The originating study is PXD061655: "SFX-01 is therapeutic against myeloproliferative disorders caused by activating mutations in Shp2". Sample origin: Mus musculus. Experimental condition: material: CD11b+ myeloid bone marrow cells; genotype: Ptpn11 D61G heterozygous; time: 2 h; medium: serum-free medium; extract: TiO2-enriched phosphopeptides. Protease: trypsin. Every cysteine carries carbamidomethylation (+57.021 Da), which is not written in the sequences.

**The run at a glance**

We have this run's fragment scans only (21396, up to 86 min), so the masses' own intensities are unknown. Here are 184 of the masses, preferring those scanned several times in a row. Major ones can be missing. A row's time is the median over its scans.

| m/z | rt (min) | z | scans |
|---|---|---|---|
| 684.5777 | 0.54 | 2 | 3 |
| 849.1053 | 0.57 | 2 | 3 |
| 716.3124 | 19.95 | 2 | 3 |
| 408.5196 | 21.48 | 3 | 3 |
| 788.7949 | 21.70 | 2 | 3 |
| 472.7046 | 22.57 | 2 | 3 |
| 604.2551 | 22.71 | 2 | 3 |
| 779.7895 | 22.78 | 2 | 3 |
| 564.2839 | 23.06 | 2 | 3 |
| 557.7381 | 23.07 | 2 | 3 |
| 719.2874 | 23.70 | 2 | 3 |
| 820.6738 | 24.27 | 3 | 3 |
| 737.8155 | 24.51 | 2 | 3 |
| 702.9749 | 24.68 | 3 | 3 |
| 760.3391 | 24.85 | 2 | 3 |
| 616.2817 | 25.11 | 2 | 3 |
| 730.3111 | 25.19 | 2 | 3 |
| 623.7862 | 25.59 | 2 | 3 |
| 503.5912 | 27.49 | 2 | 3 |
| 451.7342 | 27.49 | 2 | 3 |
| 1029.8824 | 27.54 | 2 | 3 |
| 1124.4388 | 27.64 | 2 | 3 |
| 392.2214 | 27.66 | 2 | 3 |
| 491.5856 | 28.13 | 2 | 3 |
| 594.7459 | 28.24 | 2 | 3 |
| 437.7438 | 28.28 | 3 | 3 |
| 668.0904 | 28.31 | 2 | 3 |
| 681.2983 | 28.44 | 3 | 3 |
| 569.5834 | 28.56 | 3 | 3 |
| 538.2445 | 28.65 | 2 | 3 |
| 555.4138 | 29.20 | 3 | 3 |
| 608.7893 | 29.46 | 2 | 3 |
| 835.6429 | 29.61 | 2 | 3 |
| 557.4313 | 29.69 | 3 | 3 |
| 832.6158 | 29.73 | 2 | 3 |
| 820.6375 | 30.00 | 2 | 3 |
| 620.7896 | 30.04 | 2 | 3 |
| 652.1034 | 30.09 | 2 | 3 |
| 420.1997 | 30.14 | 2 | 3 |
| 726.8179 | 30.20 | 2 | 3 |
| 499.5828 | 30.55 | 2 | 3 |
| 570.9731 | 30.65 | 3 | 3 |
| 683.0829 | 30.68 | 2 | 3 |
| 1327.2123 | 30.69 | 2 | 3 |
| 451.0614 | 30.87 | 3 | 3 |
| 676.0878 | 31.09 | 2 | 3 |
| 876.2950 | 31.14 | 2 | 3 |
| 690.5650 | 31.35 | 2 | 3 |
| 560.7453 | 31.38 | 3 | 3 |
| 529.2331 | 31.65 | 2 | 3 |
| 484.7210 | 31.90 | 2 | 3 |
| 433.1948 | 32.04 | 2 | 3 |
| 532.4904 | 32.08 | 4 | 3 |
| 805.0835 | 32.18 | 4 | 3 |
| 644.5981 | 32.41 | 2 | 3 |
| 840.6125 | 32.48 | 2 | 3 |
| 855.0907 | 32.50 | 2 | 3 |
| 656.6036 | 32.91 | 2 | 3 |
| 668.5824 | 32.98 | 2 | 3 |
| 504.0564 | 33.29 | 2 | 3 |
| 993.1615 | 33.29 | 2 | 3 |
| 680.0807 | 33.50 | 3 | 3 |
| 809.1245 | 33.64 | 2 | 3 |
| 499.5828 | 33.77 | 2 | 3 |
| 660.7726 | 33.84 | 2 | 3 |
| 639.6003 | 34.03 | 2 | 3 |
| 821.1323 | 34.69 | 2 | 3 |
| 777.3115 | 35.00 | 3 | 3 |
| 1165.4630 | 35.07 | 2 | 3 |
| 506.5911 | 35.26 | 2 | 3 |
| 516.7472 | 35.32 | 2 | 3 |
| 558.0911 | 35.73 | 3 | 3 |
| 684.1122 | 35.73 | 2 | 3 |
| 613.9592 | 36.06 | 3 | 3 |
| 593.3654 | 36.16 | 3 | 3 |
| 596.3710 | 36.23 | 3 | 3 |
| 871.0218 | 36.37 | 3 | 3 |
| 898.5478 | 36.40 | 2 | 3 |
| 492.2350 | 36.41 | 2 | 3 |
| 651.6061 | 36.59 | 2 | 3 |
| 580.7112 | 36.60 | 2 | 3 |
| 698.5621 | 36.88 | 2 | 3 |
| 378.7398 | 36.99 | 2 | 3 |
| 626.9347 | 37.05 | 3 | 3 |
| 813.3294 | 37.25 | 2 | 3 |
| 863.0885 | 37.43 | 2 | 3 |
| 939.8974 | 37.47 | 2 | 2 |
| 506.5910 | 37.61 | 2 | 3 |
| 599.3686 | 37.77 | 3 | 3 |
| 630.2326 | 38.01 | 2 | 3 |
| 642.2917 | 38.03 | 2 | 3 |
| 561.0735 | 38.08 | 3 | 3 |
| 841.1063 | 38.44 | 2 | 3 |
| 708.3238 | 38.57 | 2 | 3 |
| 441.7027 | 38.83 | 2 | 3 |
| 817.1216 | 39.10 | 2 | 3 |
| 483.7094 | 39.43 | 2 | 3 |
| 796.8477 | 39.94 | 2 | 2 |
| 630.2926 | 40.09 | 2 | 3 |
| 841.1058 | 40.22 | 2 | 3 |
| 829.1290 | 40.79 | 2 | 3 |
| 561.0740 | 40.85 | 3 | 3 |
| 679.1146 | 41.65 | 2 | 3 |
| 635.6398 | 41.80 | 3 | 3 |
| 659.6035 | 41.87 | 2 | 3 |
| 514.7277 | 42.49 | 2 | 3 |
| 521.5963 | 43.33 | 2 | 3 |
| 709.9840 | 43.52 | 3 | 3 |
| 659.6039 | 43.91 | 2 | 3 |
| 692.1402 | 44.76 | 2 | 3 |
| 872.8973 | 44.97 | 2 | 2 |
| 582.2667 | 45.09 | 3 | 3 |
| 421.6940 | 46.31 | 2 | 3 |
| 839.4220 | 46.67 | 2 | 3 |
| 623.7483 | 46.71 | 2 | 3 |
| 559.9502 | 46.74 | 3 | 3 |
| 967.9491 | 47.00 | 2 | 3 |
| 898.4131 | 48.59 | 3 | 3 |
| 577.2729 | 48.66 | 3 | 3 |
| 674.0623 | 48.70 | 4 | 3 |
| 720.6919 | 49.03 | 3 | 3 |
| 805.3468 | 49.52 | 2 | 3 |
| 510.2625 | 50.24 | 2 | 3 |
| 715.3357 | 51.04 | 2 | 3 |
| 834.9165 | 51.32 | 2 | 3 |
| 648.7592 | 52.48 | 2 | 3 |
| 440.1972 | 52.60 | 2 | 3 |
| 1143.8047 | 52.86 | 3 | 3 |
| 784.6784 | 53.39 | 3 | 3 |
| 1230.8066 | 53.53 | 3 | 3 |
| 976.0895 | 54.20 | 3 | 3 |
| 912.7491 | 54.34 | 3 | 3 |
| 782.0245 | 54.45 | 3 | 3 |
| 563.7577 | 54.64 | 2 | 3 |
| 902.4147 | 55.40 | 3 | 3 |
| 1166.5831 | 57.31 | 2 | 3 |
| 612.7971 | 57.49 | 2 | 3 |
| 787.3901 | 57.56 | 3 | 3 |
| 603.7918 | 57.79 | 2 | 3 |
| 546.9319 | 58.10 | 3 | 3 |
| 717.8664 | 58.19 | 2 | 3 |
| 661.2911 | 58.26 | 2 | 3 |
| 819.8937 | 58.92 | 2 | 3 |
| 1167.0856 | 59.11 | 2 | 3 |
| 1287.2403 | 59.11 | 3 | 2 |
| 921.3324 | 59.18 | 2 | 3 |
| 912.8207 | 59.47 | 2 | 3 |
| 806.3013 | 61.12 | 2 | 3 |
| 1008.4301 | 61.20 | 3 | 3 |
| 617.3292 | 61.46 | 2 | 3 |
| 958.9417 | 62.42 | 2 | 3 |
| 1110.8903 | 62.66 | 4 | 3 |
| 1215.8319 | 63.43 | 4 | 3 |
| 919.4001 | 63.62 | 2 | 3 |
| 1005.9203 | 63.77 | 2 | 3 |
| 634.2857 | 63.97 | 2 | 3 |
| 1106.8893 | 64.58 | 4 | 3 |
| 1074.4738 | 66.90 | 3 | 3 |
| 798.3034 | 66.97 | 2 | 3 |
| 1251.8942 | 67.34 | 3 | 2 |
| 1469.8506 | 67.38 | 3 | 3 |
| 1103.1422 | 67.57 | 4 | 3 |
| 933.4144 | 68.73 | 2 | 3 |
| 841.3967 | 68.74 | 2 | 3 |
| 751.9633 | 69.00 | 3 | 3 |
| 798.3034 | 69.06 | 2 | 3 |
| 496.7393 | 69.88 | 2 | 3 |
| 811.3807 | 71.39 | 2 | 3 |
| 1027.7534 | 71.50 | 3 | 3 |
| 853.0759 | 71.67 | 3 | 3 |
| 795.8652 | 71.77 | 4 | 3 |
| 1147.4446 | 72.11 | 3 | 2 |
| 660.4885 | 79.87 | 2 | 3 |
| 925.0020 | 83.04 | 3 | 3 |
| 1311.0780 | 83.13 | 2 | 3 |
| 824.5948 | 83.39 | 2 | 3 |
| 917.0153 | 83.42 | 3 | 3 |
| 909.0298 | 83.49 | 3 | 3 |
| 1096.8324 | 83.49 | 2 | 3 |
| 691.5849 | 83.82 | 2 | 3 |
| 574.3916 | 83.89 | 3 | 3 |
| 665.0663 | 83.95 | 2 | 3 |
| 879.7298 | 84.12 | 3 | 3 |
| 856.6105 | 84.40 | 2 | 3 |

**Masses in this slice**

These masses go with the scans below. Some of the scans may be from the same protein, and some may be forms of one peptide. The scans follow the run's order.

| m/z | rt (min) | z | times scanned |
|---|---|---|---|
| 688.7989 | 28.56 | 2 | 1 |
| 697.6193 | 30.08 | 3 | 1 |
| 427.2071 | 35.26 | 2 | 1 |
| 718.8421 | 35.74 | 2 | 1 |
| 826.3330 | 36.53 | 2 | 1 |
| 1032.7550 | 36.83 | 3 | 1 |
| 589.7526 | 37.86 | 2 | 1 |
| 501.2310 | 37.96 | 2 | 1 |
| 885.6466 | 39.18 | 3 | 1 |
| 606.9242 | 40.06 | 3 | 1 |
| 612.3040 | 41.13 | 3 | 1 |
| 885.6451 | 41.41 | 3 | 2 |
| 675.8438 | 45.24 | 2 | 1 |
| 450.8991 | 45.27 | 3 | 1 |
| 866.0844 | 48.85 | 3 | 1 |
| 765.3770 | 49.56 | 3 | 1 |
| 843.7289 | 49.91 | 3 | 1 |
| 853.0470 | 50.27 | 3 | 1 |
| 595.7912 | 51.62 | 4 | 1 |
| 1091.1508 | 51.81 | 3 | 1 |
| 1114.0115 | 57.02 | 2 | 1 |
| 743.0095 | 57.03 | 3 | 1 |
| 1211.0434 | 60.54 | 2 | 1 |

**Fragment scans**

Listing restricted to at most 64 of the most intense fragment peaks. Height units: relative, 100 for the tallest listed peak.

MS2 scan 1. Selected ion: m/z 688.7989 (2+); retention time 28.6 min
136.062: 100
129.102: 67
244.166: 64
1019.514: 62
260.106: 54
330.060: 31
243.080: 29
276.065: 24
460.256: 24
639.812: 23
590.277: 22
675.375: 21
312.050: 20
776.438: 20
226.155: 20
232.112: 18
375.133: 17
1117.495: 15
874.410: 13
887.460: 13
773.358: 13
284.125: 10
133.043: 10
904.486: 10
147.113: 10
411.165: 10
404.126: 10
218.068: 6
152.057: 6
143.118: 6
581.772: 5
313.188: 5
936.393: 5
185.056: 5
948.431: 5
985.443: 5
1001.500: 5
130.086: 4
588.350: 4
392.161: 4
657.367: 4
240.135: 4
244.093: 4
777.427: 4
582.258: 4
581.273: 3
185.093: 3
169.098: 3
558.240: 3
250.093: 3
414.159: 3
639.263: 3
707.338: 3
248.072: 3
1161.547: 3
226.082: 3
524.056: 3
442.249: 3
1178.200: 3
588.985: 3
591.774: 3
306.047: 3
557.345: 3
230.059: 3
Ions assigned: 129.102 [y1-H2O], 130.086 [y1-NH3], 133.043 [imm. C(cam)], 147.113 [y1], 226.155 [y2-H2O], 232.112 [a2], 244.093 [internal DQ], 244.166 [y2], 248.072 [internal CD-CO], 260.106 [b2], 276.065 [internal CD], 313.188 [y3-H3PO4], 375.133 [b3], 404.126 [internal CDQ], 411.165 [y3], 460.256 [y4-H3PO4], 558.240 [y4], 588.350 [y5-H3PO4], 590.277 [y10-H3PO4^2], 639.263 [y10^2], 639.812 [prec-H3PO4^2], 675.375 [y6-H3PO4], 773.358 [y6], 776.438 [y7-H3PO4], 874.410 [y7], 904.486 [y8-H3PO4], 948.431 [b8-H2O], 985.443 [y8-NH3], 1019.514 [y9-H3PO4], 1117.495 [y9]
Match: VCDQTSKFS(ph)PK
Certainty: secure
Competing matches: nothing close
From: Transcriptional regulator ATRX (Atrx, Q61687)

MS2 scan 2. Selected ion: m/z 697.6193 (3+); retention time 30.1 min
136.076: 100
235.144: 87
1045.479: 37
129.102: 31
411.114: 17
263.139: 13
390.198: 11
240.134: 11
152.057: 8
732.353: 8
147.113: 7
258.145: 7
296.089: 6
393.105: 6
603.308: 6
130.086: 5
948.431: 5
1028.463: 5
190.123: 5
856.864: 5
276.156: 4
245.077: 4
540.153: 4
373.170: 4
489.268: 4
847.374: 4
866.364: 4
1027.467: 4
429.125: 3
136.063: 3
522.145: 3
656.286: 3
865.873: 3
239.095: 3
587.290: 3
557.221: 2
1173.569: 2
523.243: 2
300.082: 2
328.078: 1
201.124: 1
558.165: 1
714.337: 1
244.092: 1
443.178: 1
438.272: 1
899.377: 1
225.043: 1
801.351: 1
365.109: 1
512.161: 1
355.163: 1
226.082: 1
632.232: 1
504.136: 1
Ions assigned: 129.102 [y1-H2O], 130.086 [y1-NH3], 136.076 [imm. Y], 147.113 [y1], 226.082 [internal EN-H2O], 235.144 [a2], 244.092 [internal EN], 245.077 [internal DE], 258.145 [y2-H2O], 263.139 [b2], 276.156 [y2], 373.170 [y3-NH3], 390.198 [y3], 443.178 [internal PTDE], 489.268 [y4], 523.243 [y9^2], 557.221 [internal PTDEN], 587.290 [y10^2], 603.308 [y5], 656.286 [internal PTDENV], 714.337 [y6-H2O], 732.353 [y6], 801.351 [y14-H3PO4^2], 847.374 [y7], 865.873 [y15-H3PO4^2], 948.431 [y8], 1027.467 [y9-H2O], 1045.479 [y9], 1173.569 [y10]
Match: YVES(ph)DDEKPTDENVNEK
Certainty: secure
Competing matches: nothing close
From: Transcriptional regulator ATRX (Atrx, Q61687)

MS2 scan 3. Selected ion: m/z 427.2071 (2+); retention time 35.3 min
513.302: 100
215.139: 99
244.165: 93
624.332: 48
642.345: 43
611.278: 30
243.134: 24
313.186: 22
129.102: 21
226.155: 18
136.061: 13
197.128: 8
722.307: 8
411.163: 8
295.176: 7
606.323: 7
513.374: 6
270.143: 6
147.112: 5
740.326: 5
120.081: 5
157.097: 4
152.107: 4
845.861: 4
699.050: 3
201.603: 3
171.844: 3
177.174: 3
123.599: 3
Ions assigned: 129.102 [y1-H2O], 147.112 [y1], 215.139 [a2], 226.155 [y2-H2O], 243.134 [b2], 244.165 [y2], 313.186 [y3-H3PO4], 411.163 [y3], 513.302 [y5-H3PO4], 611.278 [y5], 642.345 [y6-H3PO4], 722.307 [y6-H2O], 740.326 [y6]
Match: LESLS(ph)PK
Certainty: secure
Competing matches: nothing close
From: Btk-PH-domain binding protein (Mllt1, Q9ERL0)

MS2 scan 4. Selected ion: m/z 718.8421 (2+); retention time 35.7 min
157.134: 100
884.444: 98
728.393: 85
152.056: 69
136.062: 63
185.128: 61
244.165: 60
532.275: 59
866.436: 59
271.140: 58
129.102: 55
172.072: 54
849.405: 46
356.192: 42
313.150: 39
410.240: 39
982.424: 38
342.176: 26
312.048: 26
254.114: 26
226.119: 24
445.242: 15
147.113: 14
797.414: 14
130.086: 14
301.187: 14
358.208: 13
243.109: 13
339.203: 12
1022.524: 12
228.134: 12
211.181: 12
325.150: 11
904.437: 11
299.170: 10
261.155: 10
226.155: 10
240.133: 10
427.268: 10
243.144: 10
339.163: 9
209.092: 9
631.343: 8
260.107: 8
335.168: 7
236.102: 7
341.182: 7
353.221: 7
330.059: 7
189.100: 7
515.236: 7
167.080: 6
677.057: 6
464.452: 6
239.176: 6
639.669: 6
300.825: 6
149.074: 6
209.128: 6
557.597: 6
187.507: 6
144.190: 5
Ions assigned: 129.102 [y1-H2O], 130.086 [y1-NH3], 147.113 [y1], 157.134 [a2], 172.072 [internal NG], 185.128 [b2], 226.155 [y2-H2O], 228.134 [internal LN], 244.165 [y2], 271.140 [internal NGV], 299.170 [b3], 339.163 [b4-NH3], 341.182 [y3-NH3], 356.192 [b4], 358.208 [y3], 445.242 [y4], 532.275 [y5], 631.343 [y6], 728.393 [y7], 797.414 [y8-H3PO4], 884.444 [y9-H3PO4], 982.424 [y9]
Match: ALNGVSS(ph)PVSSNPK
Certainty: probable
Competing matches: nothing close
From: Protein phosphatase 1 regulatory subunit 12C (Ppp1r12c, Q3UMT1)

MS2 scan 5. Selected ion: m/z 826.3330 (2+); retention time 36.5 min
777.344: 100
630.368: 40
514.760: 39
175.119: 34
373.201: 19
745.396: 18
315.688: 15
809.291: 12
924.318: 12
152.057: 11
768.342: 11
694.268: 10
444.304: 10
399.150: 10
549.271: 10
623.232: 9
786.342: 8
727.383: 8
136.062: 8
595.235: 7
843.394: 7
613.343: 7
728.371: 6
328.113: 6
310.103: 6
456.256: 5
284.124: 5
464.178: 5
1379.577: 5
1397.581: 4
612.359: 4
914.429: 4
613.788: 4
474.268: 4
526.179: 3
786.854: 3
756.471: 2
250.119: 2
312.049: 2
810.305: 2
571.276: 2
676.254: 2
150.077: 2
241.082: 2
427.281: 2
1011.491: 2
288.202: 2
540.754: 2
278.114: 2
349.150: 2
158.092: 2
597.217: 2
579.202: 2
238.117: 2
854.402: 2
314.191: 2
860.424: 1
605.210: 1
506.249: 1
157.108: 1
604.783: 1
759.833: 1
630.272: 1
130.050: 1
Ions assigned: 157.108 [y1-H2O], 158.092 [y1-NH3], 175.119 [y1], 284.124 [internal PAD], 310.103 [b3-H2O], 314.191 [y2-NH3], 328.113 [b3], 399.150 [internal PADD], 427.281 [y3-NH3], 444.304 [y3], 456.256 [internal GELR], 506.249 [y9-NH3^2], 514.760 [y9^2], 526.179 [b5-H3PO4], 549.271 [y10-H3PO4^2], 612.359 [y5-H2O], 613.343 [y5-NH3], 613.788 [y11-H3PO4^2], 623.232 [b6-H3PO4], 630.368 [y5], 694.268 [b7-H3PO4], 727.383 [y6-H2O], 728.371 [y6-NH3], 745.396 [y6], 777.344 [prec-H3PO4^2], 809.291 [b8-H3PO4], 843.394 [y7-NH3], 860.424 [y7], 914.429 [y8-NH3], 924.318 [b9-H3PO4], 1011.491 [y9-NH3], 1379.577 [b13-H3PO4]
Match: (pyro)-QSEES(ph)PADDGELRR
Certainty: secure
Competing matches: nothing close
From: Transcriptional regulator ATRX (Atrx, Q61687)

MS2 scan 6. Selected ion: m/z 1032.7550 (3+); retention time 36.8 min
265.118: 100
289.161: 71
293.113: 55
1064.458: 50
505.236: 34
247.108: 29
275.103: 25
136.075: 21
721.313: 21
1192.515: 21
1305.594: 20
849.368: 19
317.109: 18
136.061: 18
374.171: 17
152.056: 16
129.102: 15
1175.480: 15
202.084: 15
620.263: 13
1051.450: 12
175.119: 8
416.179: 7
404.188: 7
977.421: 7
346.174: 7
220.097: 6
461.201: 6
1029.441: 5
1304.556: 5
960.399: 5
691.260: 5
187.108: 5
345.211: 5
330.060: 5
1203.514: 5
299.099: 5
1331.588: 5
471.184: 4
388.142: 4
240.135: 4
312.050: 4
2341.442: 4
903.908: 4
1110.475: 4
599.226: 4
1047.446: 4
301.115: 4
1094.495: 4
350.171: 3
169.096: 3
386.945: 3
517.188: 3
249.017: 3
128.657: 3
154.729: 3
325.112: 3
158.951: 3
Ions assigned: 136.075 [imm. Y], 169.096 [internal VS-H2O], 175.119 [y1], 187.108 [internal VS], 202.084 [internal SN], 265.118 [a2], 275.103 [b2-H2O], 289.161 [y3], 293.113 [b2], 299.099 [internal SND-H2O], 301.115 [internal NDA], 317.109 [internal SND], 350.171 [internal YVS], 374.171 [b3-H2O], 388.142 [internal SNDA], 404.188 [y4], 416.179 [y8-H2O^2], 461.201 [b4-H2O], 505.236 [y5], 620.263 [y6], 691.260 [b6-NH3], 721.313 [y7], 849.368 [y8], 903.908 [y16^2], 960.399 [y9-NH3], 977.421 [y9], 1064.458 [y10], 1110.475 [y20-H3PO4^2], 1175.480 [y11-NH3], 1192.515 [y11], 1203.514 [y22-H3PO4^2], 1305.594 [y12]
Match: EYVSNDATQS(ph)DDEEKLQSQQTDTDGGR
Certainty: uncertain
Competing matches: EYVSNDAT(ph)QSDDEEKLQSQQTDTDGGR - uncertain
Too few site-determining ions to place the modification firmly.
From: WD repeat-containing protein 44 (Wdr44, Q6NVE8)

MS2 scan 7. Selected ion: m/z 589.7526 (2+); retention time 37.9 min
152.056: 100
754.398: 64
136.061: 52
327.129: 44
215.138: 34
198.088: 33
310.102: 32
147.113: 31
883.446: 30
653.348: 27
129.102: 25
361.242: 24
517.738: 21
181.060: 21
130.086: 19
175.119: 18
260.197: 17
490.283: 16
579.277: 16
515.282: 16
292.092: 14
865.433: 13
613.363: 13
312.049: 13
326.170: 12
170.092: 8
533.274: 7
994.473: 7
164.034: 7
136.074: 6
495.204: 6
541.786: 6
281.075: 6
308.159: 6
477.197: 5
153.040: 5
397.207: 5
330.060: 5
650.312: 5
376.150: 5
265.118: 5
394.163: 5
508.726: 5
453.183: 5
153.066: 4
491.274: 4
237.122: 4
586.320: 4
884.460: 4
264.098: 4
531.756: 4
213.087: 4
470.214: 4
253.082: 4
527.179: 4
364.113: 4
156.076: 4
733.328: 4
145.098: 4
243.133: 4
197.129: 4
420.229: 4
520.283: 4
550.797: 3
Ions assigned: 129.102 [y1-H2O], 130.086 [y1-NH3], 136.074 [imm. Y], 147.113 [y1], 198.088 [b2-H3PO4], 260.197 [y2], 327.129 [b3-H3PO4], 361.242 [y3], 376.150 [internal ETY-H2O], 394.163 [internal ETY], 490.283 [y4], 495.204 [internal TYET], 653.348 [y5], 754.398 [y6], 865.433 [y7-H2O], 883.446 [y7], 994.473 [y8-NH3]
Match: S(ph)QETYETLK
Certainty: secure
Competing matches: nothing close
From: High affinity immunoglobulin epsilon receptor subunit gamma (Fcer1g, P20491)

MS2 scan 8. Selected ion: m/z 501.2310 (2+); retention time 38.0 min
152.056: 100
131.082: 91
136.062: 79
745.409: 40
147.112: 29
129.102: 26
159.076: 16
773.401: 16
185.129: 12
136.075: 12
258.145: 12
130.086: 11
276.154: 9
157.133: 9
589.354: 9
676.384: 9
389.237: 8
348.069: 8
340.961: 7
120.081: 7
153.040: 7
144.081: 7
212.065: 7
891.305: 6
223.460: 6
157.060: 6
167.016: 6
Ions assigned: 129.102 [y1-H2O], 130.086 [y1-NH3], 131.082 [a2], 147.112 [y1], 159.076 [b2], 258.145 [y2-H2O], 276.154 [y2], 389.237 [y3], 589.354 [y5], 676.384 [y6], 745.409 [y7-H3PO4]
Match: SAS(ph)SSLLEK
Certainty: probable
Competing matches: SASS(ph)SLLEK - outside chance
Too few site-determining ions to place the modification firmly.
From: Protein phosphatase 1 regulatory subunit 12C (Ppp1r12c, Q3UMT1)

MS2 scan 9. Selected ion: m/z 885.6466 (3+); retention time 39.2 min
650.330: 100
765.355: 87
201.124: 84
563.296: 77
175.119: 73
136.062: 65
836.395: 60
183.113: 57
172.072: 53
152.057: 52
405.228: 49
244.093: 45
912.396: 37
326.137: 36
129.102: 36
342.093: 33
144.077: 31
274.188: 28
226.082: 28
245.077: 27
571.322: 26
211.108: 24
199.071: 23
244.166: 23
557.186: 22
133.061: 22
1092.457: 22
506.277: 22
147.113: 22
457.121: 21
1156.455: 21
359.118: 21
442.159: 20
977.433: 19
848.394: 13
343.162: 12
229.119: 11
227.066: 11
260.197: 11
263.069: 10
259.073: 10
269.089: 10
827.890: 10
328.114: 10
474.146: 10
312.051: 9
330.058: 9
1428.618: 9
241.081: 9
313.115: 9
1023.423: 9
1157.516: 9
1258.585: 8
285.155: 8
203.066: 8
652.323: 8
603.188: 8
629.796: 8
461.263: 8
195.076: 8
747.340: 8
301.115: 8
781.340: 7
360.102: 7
Ions assigned: 175.119 [y1], 201.124 [a2], 203.066 [internal DS], 211.108 [b2-H2O], 227.066 [internal DE-H2O], 229.119 [b2], 244.093 [internal DQ], 245.077 [internal DE], 263.069 [internal M(ox)D], 274.188 [y2], 326.137 [b3-H2O], 342.093 [internal DDE-H2O], 343.162 [internal VDQ], 359.118 [internal DQD], 360.102 [internal DDE], 405.228 [y3], 474.146 [internal DQDD], 506.277 [y4], 563.296 [y5], 650.330 [y6], 747.340 [y7-H2O], 765.355 [y7], 848.394 [y8-CH4SO], 912.396 [y8], 977.433 [y9-CH4SO], 1023.423 [y9-H2O], 1092.457 [y10-CH4SO], 1156.455 [y10]
Match: EVDQDDEENS(ph)EEDEM(ox)DSGTMVR
Certainty: probable
Competing matches: nothing close
From: Serine/threonine-protein kinase 4 (Stk4, Q9JI11)

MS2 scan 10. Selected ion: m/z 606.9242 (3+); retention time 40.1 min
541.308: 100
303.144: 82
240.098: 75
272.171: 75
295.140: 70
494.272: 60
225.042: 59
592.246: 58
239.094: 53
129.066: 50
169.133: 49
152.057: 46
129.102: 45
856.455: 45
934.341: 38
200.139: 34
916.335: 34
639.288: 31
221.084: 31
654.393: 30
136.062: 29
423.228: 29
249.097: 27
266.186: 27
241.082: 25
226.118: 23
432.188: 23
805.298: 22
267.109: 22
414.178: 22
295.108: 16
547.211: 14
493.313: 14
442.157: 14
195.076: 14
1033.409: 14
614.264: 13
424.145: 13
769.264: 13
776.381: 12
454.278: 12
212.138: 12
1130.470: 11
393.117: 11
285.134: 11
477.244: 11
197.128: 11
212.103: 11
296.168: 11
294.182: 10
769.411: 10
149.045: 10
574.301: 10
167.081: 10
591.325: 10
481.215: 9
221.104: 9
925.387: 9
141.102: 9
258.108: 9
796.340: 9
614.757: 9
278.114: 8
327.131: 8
Ions assigned: 129.102 [y1-H2O], 592.246 [b6], 614.264 [y10^2], 1130.470 [y9]
Match: TTSTSNPSSPAPDWY(ph)K
Certainty: uncertain
Competing matches: TTSTSNPSS(ph)PAPDWYK - outside chance
Too few site-determining ions to place the modification firmly.
From: Transcriptional regulator ATRX (Atrx, Q61687), if the peptide is right

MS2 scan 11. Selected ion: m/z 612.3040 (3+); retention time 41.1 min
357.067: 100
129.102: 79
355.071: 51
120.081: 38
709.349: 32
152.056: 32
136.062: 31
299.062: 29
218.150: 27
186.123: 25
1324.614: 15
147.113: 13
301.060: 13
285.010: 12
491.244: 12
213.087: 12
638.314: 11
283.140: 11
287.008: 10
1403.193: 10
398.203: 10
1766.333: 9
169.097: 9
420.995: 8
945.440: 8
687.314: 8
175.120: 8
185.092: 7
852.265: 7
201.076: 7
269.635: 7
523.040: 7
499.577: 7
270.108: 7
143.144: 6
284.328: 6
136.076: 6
Ions assigned: none
Match: not identified

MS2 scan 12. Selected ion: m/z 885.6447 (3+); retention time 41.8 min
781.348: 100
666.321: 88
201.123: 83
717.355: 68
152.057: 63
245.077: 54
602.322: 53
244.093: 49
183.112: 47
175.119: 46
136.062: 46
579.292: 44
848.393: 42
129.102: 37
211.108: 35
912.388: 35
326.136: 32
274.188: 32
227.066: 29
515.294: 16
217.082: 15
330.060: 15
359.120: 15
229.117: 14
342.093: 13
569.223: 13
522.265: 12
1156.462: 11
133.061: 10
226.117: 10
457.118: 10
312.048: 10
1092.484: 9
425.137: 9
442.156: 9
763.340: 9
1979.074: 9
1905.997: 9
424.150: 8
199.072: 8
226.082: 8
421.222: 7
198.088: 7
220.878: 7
The same precursor as scan 9, but 3 min later. A modification may sit on another residue here, which would move the fragments between the two sites. Recurring here: that scan's b2, y1, y2, y8 and y10.
Ions assigned: 175.119 [y1], 201.123 [a2], 211.108 [b2-H2O], 217.082 [internal DE-CO], 227.066 [internal DE-H2O], 229.117 [b2], 244.093 [internal DQ], 245.077 [internal DE], 274.188 [y2], 326.136 [b3-H2O], 359.120 [internal DQD], 421.222 [y3], 515.294 [y5-CH4SO], 522.265 [y4], 569.223 [b5-H2O], 579.292 [y5], 602.322 [y6-CH4SO], 666.321 [y6], 717.355 [y7-CH4SO], 763.340 [y7-H2O], 781.348 [y7], 848.393 [y8-CH4SO], 912.388 [y8], 1156.462 [y10]
Match: EVDQDDEENS(ph)EEDEMDSGTM(ox)VR
Certainty: probable
Competing matches: nothing close
From: Serine/threonine-protein kinase 4 (Stk4, Q9JI11)

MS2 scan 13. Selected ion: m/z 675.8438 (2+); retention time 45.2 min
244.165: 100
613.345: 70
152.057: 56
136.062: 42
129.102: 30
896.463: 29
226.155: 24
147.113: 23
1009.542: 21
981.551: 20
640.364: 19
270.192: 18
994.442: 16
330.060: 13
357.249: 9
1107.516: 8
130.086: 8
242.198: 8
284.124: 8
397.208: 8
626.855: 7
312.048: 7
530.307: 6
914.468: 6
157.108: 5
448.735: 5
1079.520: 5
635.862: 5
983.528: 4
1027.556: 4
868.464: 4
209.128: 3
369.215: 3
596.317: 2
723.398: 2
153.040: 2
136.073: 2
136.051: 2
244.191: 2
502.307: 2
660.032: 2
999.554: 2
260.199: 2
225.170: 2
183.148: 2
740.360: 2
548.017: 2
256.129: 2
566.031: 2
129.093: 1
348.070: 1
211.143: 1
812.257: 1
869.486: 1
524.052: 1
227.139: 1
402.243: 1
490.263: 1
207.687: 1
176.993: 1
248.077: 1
Ions assigned: 129.102 [y1-H2O], 130.086 [y1-NH3], 147.113 [y1], 183.148 [internal IP-CO], 211.143 [internal IP], 226.155 [y2-H2O], 227.139 [y2-NH3], 242.198 [a2], 244.165 [y2], 270.192 [b2], 284.124 [internal PGE], 357.249 [y3], 397.208 [internal PGEI], 448.735 [b8-H3PO4^2], 530.307 [b4], 613.345 [b5-H3PO4], 626.855 [prec-H3PO4^2], 640.364 [y6], 723.398 [y7-H3PO4], 896.463 [b8-H3PO4], 994.442 [b8], 1009.542 [b9-H3PO4], 1079.520 [a9], 1107.516 [b9]
Match: RIPYT(ph)PGEIPK
Certainty: secure
Competing matches: nothing close
From: UDP-glucose 6-dehydrogenase (Ugdh, O70475)

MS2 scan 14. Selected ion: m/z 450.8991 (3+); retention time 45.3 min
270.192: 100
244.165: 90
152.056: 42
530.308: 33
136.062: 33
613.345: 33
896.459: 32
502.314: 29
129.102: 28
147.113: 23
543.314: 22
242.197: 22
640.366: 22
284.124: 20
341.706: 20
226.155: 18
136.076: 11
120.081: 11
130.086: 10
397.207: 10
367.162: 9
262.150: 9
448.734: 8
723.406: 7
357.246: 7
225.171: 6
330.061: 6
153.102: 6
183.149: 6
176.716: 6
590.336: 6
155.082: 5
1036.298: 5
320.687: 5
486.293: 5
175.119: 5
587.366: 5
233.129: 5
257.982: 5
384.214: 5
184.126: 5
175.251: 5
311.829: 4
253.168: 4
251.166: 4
Same neutral mass as scan 13, at another charge and at about the same time. Recurring here: that scan's b2, b4, y1, y2, y3 and y6.
Ions assigned: 129.102 [y1-H2O], 130.086 [y1-NH3], 136.076 [imm. Y], 147.113 [y1], 155.082 [internal PG], 175.119 [b3-H2O^2], 184.126 [b3^2], 226.155 [y2-H2O], 242.197 [a2], 244.165 [y2], 253.168 [b2-NH3], 270.192 [b2], 284.124 [internal PGE], 320.687 [y6^2], 357.246 [y3], 384.214 [b7-H3PO4^2], 397.207 [internal PGEI], 448.734 [b8-H3PO4^2], 486.293 [y4], 502.314 [a4], 530.308 [b4], 543.314 [y5], 613.345 [b5-H3PO4], 640.366 [y6], 723.406 [y7-H3PO4], 896.459 [b8-H3PO4]
Match: RIPYT(ph)PGEIPK
Certainty: secure
Competing matches: nothing close
From: UDP-glucose 6-dehydrogenase (Ugdh, O70475)

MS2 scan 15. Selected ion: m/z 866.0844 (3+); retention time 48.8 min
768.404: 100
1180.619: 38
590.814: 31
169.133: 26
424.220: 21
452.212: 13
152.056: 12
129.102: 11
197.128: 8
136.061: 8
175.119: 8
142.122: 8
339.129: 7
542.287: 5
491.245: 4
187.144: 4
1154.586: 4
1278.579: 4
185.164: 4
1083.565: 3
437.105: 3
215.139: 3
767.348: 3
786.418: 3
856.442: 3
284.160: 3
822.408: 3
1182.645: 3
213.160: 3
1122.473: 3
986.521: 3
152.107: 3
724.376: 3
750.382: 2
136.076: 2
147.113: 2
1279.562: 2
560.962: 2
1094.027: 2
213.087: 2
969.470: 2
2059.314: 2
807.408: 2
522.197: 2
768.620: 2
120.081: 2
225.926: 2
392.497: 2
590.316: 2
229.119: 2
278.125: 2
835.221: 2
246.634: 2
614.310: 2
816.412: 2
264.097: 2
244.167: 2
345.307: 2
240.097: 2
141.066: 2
Ions assigned: 129.102 [y1-H2O], 147.113 [y1], 187.144 [a2], 197.128 [b2-H2O], 215.139 [b2], 491.245 [y4], 590.316 [y5], 1122.473 [y9]
Match: LTPVSLSNS(ph)PIKGVDCQEVSQEK as its M+1 isotope
Certainty: uncertain
Competing matches: LTPVS(ph)LSNSPIKGVDCQEVSQEK as its M+1 isotope - outside chance; LTPVSLS(ph)NSPIKGVDCQEVSQEK as its M+1 isotope - outside chance
Too few site-determining ions to place the modification firmly.
From: Transcriptional regulator ATRX (Atrx, Q61687)

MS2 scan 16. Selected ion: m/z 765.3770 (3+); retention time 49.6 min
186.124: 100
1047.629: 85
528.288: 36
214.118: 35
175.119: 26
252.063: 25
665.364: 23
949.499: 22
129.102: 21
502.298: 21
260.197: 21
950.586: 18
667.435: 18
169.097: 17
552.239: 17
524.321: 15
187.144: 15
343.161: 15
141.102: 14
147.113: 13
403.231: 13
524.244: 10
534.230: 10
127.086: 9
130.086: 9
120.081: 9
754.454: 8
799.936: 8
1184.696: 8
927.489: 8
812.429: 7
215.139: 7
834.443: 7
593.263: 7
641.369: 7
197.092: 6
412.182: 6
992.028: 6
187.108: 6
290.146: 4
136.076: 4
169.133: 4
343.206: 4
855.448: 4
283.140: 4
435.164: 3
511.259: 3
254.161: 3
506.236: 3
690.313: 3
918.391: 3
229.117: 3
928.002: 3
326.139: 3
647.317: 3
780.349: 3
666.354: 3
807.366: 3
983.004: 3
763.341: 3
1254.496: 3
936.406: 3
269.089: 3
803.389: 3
Ions assigned: 169.097 [internal SV-H2O], 175.119 [y1], 186.124 [a2], 187.108 [internal SV], 197.092 [b2-NH3], 214.118 [b2], 229.117 [internal VE], 283.140 [internal PGQ], 326.139 [b3-NH3], 343.161 [b3], 412.182 [b4-H2O], 524.321 [y10^2], 528.288 [y5], 552.239 [internal PESTH], 641.369 [y6], 754.454 [y7], 799.936 [y15^2], 834.443 [y16-H3PO4^2], 927.489 [y18-H3PO4^2], 950.586 [y9], 992.028 [y19-H3PO4^2], 1047.629 [y10], 1184.696 [y11]
Match: NVESVS(ph)PESTHPPVLLPGQAR
Certainty: secure
Competing matches: nothing close
From: Zinc finger protein 263 (Znf263, Q8CF60)

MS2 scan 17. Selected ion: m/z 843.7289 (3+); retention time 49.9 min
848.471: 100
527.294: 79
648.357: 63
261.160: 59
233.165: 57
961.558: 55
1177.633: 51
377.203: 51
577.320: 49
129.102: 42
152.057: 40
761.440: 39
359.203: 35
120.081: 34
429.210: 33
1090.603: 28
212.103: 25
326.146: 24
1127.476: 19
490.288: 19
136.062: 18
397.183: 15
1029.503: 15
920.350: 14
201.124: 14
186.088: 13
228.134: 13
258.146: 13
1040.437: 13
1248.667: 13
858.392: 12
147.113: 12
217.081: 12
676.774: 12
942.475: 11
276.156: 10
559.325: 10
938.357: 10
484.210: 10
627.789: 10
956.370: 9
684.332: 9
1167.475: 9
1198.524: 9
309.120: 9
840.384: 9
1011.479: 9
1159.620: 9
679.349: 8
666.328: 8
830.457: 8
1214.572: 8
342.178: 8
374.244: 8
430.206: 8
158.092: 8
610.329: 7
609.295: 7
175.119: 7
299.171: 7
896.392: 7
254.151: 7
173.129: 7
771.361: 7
Ions assigned: 129.102 [y1-H2O], 147.113 [y1], 158.092 [internal NA-CO], 173.129 [internal LS-CO], 186.088 [internal NA], 201.124 [internal LS], 212.103 [internal PN], 217.081 [internal SE], 258.146 [y2-H2O], 276.156 [y2], 326.146 [internal PNN], 342.178 [b4-H2O], 377.203 [y3], 397.183 [internal PNNA], 429.210 [b5-H3PO4], 490.288 [y4], 577.320 [y5], 627.789 [b14-H3PO4^2], 648.357 [y6], 676.774 [b14^2], 684.332 [b8-H3PO4], 761.440 [y7], 771.361 [b9-H3PO4], 830.457 [y8-H2O], 848.471 [y8], 858.392 [b10-H3PO4], 938.357 [b10-H2O], 956.370 [b10], 961.558 [y9], 1090.603 [y10], 1159.620 [y11-H2O], 1167.475 [b12], 1177.633 [y11], 1248.667 [y12]
Match: SSKGS(ph)PTGSSPNNASELSLASLTEK
Certainty: favoured
Competing matches: SS(ph)KGSPTGSSPNNASELSLASLTEK - outside chance; S(ph)SKGSPTGSSPNNASELSLASLTEK - outside chance
Too few site-determining ions to place the modification firmly.
From: Cytospin-B (Specc1, Q5SXY1)

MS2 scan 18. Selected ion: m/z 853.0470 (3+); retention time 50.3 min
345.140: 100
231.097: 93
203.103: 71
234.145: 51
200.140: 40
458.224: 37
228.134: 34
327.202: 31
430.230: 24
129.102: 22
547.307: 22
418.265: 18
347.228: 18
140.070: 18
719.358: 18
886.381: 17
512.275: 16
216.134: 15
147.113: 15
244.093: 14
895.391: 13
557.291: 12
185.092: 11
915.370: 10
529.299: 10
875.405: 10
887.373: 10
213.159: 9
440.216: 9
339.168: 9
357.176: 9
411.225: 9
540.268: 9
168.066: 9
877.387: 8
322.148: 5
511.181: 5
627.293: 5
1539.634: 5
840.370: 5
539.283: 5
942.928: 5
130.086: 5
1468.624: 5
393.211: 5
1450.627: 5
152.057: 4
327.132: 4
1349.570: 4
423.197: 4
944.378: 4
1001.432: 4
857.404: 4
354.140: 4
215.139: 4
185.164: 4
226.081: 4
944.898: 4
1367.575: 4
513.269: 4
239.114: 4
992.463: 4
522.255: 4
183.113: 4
Ions assigned: 129.102 [y1-H2O], 130.086 [y1-NH3], 147.113 [y1], 185.092 [internal PS], 185.164 [internal LV-CO], 200.140 [internal NL-CO], 203.103 [a2], 213.159 [internal LV], 216.134 [y2-H2O], 226.081 [internal EN-H2O], 228.134 [internal NL], 231.097 [b2], 234.145 [y2], 239.114 [internal HT], 244.093 [internal EN], 322.148 [internal PSH], 327.132 [b3-H2O], 327.202 [internal NLV], 339.168 [internal ENL-H2O], 345.140 [b3], 347.228 [y3], 357.176 [internal ENL], 418.265 [y4], 423.197 [internal PSHT], 430.230 [a4], 440.216 [b4-H2O], 458.224 [b4], 529.299 [y5-H2O], 539.283 [b5-H2O], 540.268 [b5-NH3], 547.307 [y5], 557.291 [b5], 719.358 [y7], 875.405 [y9-H3PO4], 895.391 [y17-H3PO4^2], 944.378 [y17^2], 1468.624 [y14-H3PO4]
Match: TENLVLPSHTGFCQS(ph)SGDEALSK
Certainty: favoured
Competing matches: TENLVLPSHTGFCQSS(ph)GDEALSK - outside chance
Too few site-determining ions to place the modification firmly.
From: Transcriptional regulator ATRX (Atrx, Q61687)

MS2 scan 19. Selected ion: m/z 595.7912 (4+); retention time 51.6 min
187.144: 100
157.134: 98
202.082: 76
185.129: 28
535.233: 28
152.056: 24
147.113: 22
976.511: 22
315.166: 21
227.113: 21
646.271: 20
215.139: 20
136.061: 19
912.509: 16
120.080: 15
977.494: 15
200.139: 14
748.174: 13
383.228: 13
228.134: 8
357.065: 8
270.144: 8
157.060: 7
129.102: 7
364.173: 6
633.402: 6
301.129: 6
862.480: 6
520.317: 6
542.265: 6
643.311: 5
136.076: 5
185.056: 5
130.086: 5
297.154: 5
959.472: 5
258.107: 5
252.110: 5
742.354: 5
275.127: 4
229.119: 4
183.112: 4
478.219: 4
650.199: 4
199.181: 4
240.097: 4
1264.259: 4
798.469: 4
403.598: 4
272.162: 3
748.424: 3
Ions assigned: 120.080 [imm. F], 129.102 [y1-H2O], 130.086 [y1-NH3], 147.113 [y1], 187.144 [y3^2], 199.181 [a2], 520.317 [y4], 633.402 [y5], 748.424 [y6], 798.469 [y7-CH4SO], 862.480 [y7], 959.472 [y8-H2O], 976.511 [b9-H3PO4], 977.494 [y8]
Match: IIT(ph)HPNFNGNTLDNDIM(ox)LIK as its M+1 isotope
Certainty: uncertain
Competing matches: IITHPNFNGNT(ph)LDNDIM(ox)LIK as its M+1 isotope - outside chance
Too few site-determining ions to place the modification firmly.
From: Trypsin (P00761, Sus scrofa), a common contaminant

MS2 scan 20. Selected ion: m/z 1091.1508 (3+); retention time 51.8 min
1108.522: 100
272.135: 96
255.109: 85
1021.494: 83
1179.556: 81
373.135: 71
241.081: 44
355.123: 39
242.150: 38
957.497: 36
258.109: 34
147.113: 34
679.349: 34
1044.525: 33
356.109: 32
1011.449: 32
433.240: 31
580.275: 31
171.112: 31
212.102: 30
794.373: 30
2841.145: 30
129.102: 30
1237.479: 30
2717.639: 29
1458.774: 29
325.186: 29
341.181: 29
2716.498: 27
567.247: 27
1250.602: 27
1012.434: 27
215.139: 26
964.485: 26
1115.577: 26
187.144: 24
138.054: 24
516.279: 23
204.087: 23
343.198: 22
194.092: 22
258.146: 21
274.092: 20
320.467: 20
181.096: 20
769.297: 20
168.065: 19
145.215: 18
Ions assigned: 129.102 [y1-H2O], 147.113 [y1], 171.112 [internal GL], 187.144 [internal TI-CO], 215.139 [internal TI], 242.150 [internal LQ], 255.109 [b2-NH3], 258.109 [internal QE], 258.146 [y2-NH3], 272.135 [b2], 325.186 [internal LQT-H2O], 341.181 [internal PTAA], 343.198 [internal LQT], 355.123 [internal QED-H2O], 373.135 [internal QED], 433.240 [y4], 516.279 [y5-CH4SO], 567.247 [b5-H3PO4], 580.275 [y5], 679.349 [y6], 769.297 [b7-H3PO4], 794.373 [y7], 957.497 [y10-CH4SO], 964.485 [y9], 1011.449 [b9-H3PO4], 1021.494 [y10], 1044.525 [y11-CH4SO], 1108.522 [y11], 1179.556 [y12], 1237.479 [b10], 1250.602 [y13]
Match: DRPS(ph)ESDELQTIQEDPTAASGGLDVM(ox)ASQK
Certainty: favoured
Competing matches: DRPSES(ph)DELQTIQEDPTAASGGLDVM(ox)ASQK - outside chance
Too few site-determining ions to place the modification firmly.
From: Myelin basic protein (Mbp, P04370)

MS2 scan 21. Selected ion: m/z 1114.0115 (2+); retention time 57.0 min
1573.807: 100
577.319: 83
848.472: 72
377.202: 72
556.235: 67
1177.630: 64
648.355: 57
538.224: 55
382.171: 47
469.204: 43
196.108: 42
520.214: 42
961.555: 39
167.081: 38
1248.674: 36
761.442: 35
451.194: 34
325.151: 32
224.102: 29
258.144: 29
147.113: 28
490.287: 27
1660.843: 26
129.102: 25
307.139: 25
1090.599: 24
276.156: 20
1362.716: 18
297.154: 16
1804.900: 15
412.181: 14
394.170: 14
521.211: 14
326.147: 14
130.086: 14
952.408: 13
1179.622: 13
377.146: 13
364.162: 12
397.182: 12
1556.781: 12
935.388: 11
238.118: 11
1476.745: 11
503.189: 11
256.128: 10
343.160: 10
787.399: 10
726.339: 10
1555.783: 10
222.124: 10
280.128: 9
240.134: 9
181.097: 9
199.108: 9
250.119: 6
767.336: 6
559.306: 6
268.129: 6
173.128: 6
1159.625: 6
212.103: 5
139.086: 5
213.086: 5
Ions assigned: 129.102 [y1-H2O], 130.086 [y1-NH3], 147.113 [y1], 181.097 [internal PT-H2O], 199.108 [internal PT], 212.103 [internal PN], 224.102 [b3-H3PO4], 238.118 [internal PTG-H2O], 256.128 [internal PTG], 258.144 [y2-H2O], 276.156 [y2], 325.151 [b4-H3PO4], 326.147 [internal PNN], 343.160 [internal PTGS], 377.202 [y3], 382.171 [b5-H3PO4], 397.182 [internal PNNA], 469.204 [b6-H3PO4], 490.287 [y4], 556.235 [b7-H3PO4], 559.306 [y5-H2O], 577.319 [y5], 648.355 [y6], 761.442 [y7], 767.336 [b9-H3PO4], 787.399 [y15^2], 848.472 [y8], 952.408 [b11-H3PO4], 961.555 [y9], 1090.599 [y10], 1159.625 [y11-H2O], 1177.630 [y11], 1248.674 [y12], 1362.716 [y13], 1476.745 [y14], 1555.783 [y15-H2O], 1556.781 [y15-NH3], 1573.807 [y15], 1660.843 [y16], 1804.900 [y18]
Match: GS(ph)PTGSSPNNASELSLASLTEK
Certainty: favoured
Competing matches: GSPT(ph)GSSPNNASELSLASLTEK - outside chance; GSPTGS(ph)SPNNASELSLASLTEK - outside chance
Too few site-determining ions to place the modification firmly.
From: Cytospin-B (Specc1, Q5SXY1)

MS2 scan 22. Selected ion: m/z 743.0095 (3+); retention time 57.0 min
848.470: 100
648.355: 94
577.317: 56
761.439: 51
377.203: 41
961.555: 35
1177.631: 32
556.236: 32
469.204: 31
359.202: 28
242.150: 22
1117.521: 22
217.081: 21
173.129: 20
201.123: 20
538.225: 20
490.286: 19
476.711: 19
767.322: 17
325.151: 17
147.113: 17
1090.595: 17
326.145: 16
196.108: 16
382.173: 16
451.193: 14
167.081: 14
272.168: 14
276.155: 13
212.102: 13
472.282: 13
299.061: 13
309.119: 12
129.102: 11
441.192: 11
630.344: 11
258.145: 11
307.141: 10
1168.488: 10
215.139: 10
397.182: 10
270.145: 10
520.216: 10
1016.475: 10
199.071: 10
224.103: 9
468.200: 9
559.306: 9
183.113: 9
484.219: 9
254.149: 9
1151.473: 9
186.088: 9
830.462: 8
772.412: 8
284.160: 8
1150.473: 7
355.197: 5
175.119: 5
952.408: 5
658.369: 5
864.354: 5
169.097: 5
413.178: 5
Ions assigned: 129.102 [y1-H2O], 147.113 [y1], 173.129 [internal LS-CO], 183.113 [internal LS-H2O], 186.088 [internal NA], 199.071 [internal SE-H2O], 201.123 [internal LS], 212.102 [internal PN], 215.139 [internal LT], 217.081 [internal SE], 224.103 [b3-H3PO4], 258.145 [y2-H2O], 276.155 [y2], 325.151 [b4-H3PO4], 326.145 [internal PNN], 377.203 [y3], 382.173 [b5-H3PO4], 397.182 [internal PNNA], 413.178 [internal SPNN], 469.204 [b6-H3PO4], 490.286 [y4], 556.236 [b7-H3PO4], 559.306 [y5-H2O], 577.317 [y5], 630.344 [y6-H2O], 648.355 [y6], 761.439 [y7], 830.462 [y8-H2O], 848.470 [y8], 952.408 [b11-H3PO4], 961.555 [y9], 1090.595 [y10], 1168.488 [b13-H3PO4], 1177.631 [y11]
Match: GS(ph)PTGSSPNNASELSLASLTEK
Certainty: uncertain
Competing matches: GSPTGSS(ph)PNNASELSLASLTEK - uncertain; GSPTGS(ph)SPNNASELSLASLTEK - outside chance; GSPT(ph)GSSPNNASELSLASLTEK - outside chance
Too few site-determining ions to place the modification firmly.
From: Cytospin-B (Specc1, Q5SXY1)

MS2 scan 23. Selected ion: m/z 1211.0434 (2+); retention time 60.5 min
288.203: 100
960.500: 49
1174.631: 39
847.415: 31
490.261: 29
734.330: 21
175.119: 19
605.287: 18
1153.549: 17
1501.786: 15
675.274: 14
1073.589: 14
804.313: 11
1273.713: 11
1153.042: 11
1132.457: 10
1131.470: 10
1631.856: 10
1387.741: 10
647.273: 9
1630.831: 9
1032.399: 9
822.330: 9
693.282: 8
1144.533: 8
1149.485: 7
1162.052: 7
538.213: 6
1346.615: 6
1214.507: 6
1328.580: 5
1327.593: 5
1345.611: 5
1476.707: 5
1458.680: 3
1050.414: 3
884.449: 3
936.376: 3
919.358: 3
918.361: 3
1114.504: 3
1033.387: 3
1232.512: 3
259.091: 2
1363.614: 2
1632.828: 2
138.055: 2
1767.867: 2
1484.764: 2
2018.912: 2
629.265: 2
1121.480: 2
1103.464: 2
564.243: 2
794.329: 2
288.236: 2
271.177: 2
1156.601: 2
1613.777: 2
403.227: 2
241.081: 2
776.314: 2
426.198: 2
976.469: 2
Ions assigned: 175.119 [y1], 241.081 [b2-H2O], 259.091 [b2], 271.177 [y2-NH3], 288.203 [y2], 403.227 [y3], 490.261 [y4], 605.287 [y5], 693.282 [b6-H3PO4], 734.330 [y6], 822.330 [b7-H3PO4], 847.415 [y7], 884.449 [y15^2], 936.376 [b8-H3PO4], 960.500 [y8], 976.469 [y17-H3PO4^2], 1050.414 [b9-H3PO4], 1073.589 [y9], 1149.485 [b10-H3PO4], 1162.052 [prec-H3PO4^2], 1174.631 [y10], 1273.713 [y11], 1363.614 [b12-H3PO4], 1387.741 [y12], 1476.707 [b13-H3PO4], 1484.764 [y13-NH3], 1501.786 [y13], 1613.777 [y14-NH3], 1630.831 [y14], 1767.867 [y15]
Match: EEIS(ph)DHENNVTILLEDSDLR
Certainty: secure
Competing matches: nothing close
From: Transcriptional regulator ATRX (Atrx, Q61687)

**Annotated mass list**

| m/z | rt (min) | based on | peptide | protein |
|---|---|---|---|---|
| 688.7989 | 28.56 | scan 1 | VCDQTSKFS(ph)PK | Atrx |
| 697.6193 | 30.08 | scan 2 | YVES(ph)DDEKPTDENVNEK | Atrx |
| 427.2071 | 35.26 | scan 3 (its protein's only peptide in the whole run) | LESLS(ph)PK | Mllt1 (rests on one peptide) |
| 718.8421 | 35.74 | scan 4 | ALNGVSS(ph)PVSSNPK | Ppp1r12c |
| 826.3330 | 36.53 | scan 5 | (pyro)-QSEES(ph)PADDGELRR | Atrx |
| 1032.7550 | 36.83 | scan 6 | EYVSNDATQS(ph)DDEEKLQSQQTDTDGGR (site uncertain) | Wdr44 |
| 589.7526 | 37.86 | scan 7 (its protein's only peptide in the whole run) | S(ph)QETYETLK | Fcer1g (rests on one peptide) |
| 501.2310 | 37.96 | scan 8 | SAS(ph)SSLLEK (site uncertain) | Ppp1r12c |
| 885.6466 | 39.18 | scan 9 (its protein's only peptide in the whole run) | EVDQDDEENS(ph)EEDEM(ox)DSGTMVR | Stk4 (rests on one peptide) |
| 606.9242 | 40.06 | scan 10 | TTSTSNPSSPAPDWY(ph)K (only a guess) | Atrx, if the peptide is right |
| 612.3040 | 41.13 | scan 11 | unlabelled | - |
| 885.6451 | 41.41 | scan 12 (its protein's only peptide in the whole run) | EVDQDDEENS(ph)EEDEMDSGTM(ox)VR | Stk4 (rests on one peptide) |
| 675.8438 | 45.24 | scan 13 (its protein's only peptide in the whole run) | RIPYT(ph)PGEIPK | Ugdh (rests on one peptide) |
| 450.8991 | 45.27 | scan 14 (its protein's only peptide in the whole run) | RIPYT(ph)PGEIPK | Ugdh (rests on one peptide) |
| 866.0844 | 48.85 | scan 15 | LTPVSLSNS(ph)PIKGVDCQEVSQEK as its M+1 isotope (site uncertain) | Atrx |
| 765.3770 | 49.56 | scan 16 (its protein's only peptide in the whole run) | NVESVS(ph)PESTHPPVLLPGQAR | Znf263 (rests on one peptide) |
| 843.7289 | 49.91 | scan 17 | SSKGS(ph)PTGSSPNNASELSLASLTEK (site uncertain) | Specc1 |
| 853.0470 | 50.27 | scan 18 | TENLVLPSHTGFCQS(ph)SGDEALSK (site uncertain) | Atrx |
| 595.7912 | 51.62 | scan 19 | IIT(ph)HPNFNGNTLDNDIM(ox)LIK as its M+1 isotope (site uncertain) | Trypsin (P00761) of Sus scrofa, a contaminant |
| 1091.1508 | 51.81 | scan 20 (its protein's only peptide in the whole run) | DRPS(ph)ESDELQTIQEDPTAASGGLDVM(ox)ASQK (site uncertain) | Mbp (rests on one peptide) |
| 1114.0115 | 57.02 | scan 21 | GS(ph)PTGSSPNNASELSLASLTEK (site uncertain) | Specc1 |
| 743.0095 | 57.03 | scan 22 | GS(ph)PTGSSPNNASELSLASLTEK (site uncertain) | Specc1 |
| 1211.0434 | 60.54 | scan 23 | EEIS(ph)DHENNVTILLEDSDLR | Atrx |

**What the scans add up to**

- Scans 1, 2, 5, 15, 18 and 23: 6 peptides of Transcriptional regulator ATRX (Atrx, Q61687). These scans cover residues 89-105, 307-317, 582-604, 623-642, 1209-1231 and 1286-1299 of its 2476 residues. Scan 10 may belong here too.
- Scans 4 and 8: 2 peptides of Protein phosphatase 1 regulatory subunit 12C (Ppp1r12c, Q3UMT1). These scans cover residues 397-410 and 452-460 of its 782 residues.
- Scans 17, 21 and 22: 2 peptides of Cytospin-B (Specc1, Q5SXY1). These scans cover residues 351-375 of its 1067 residues.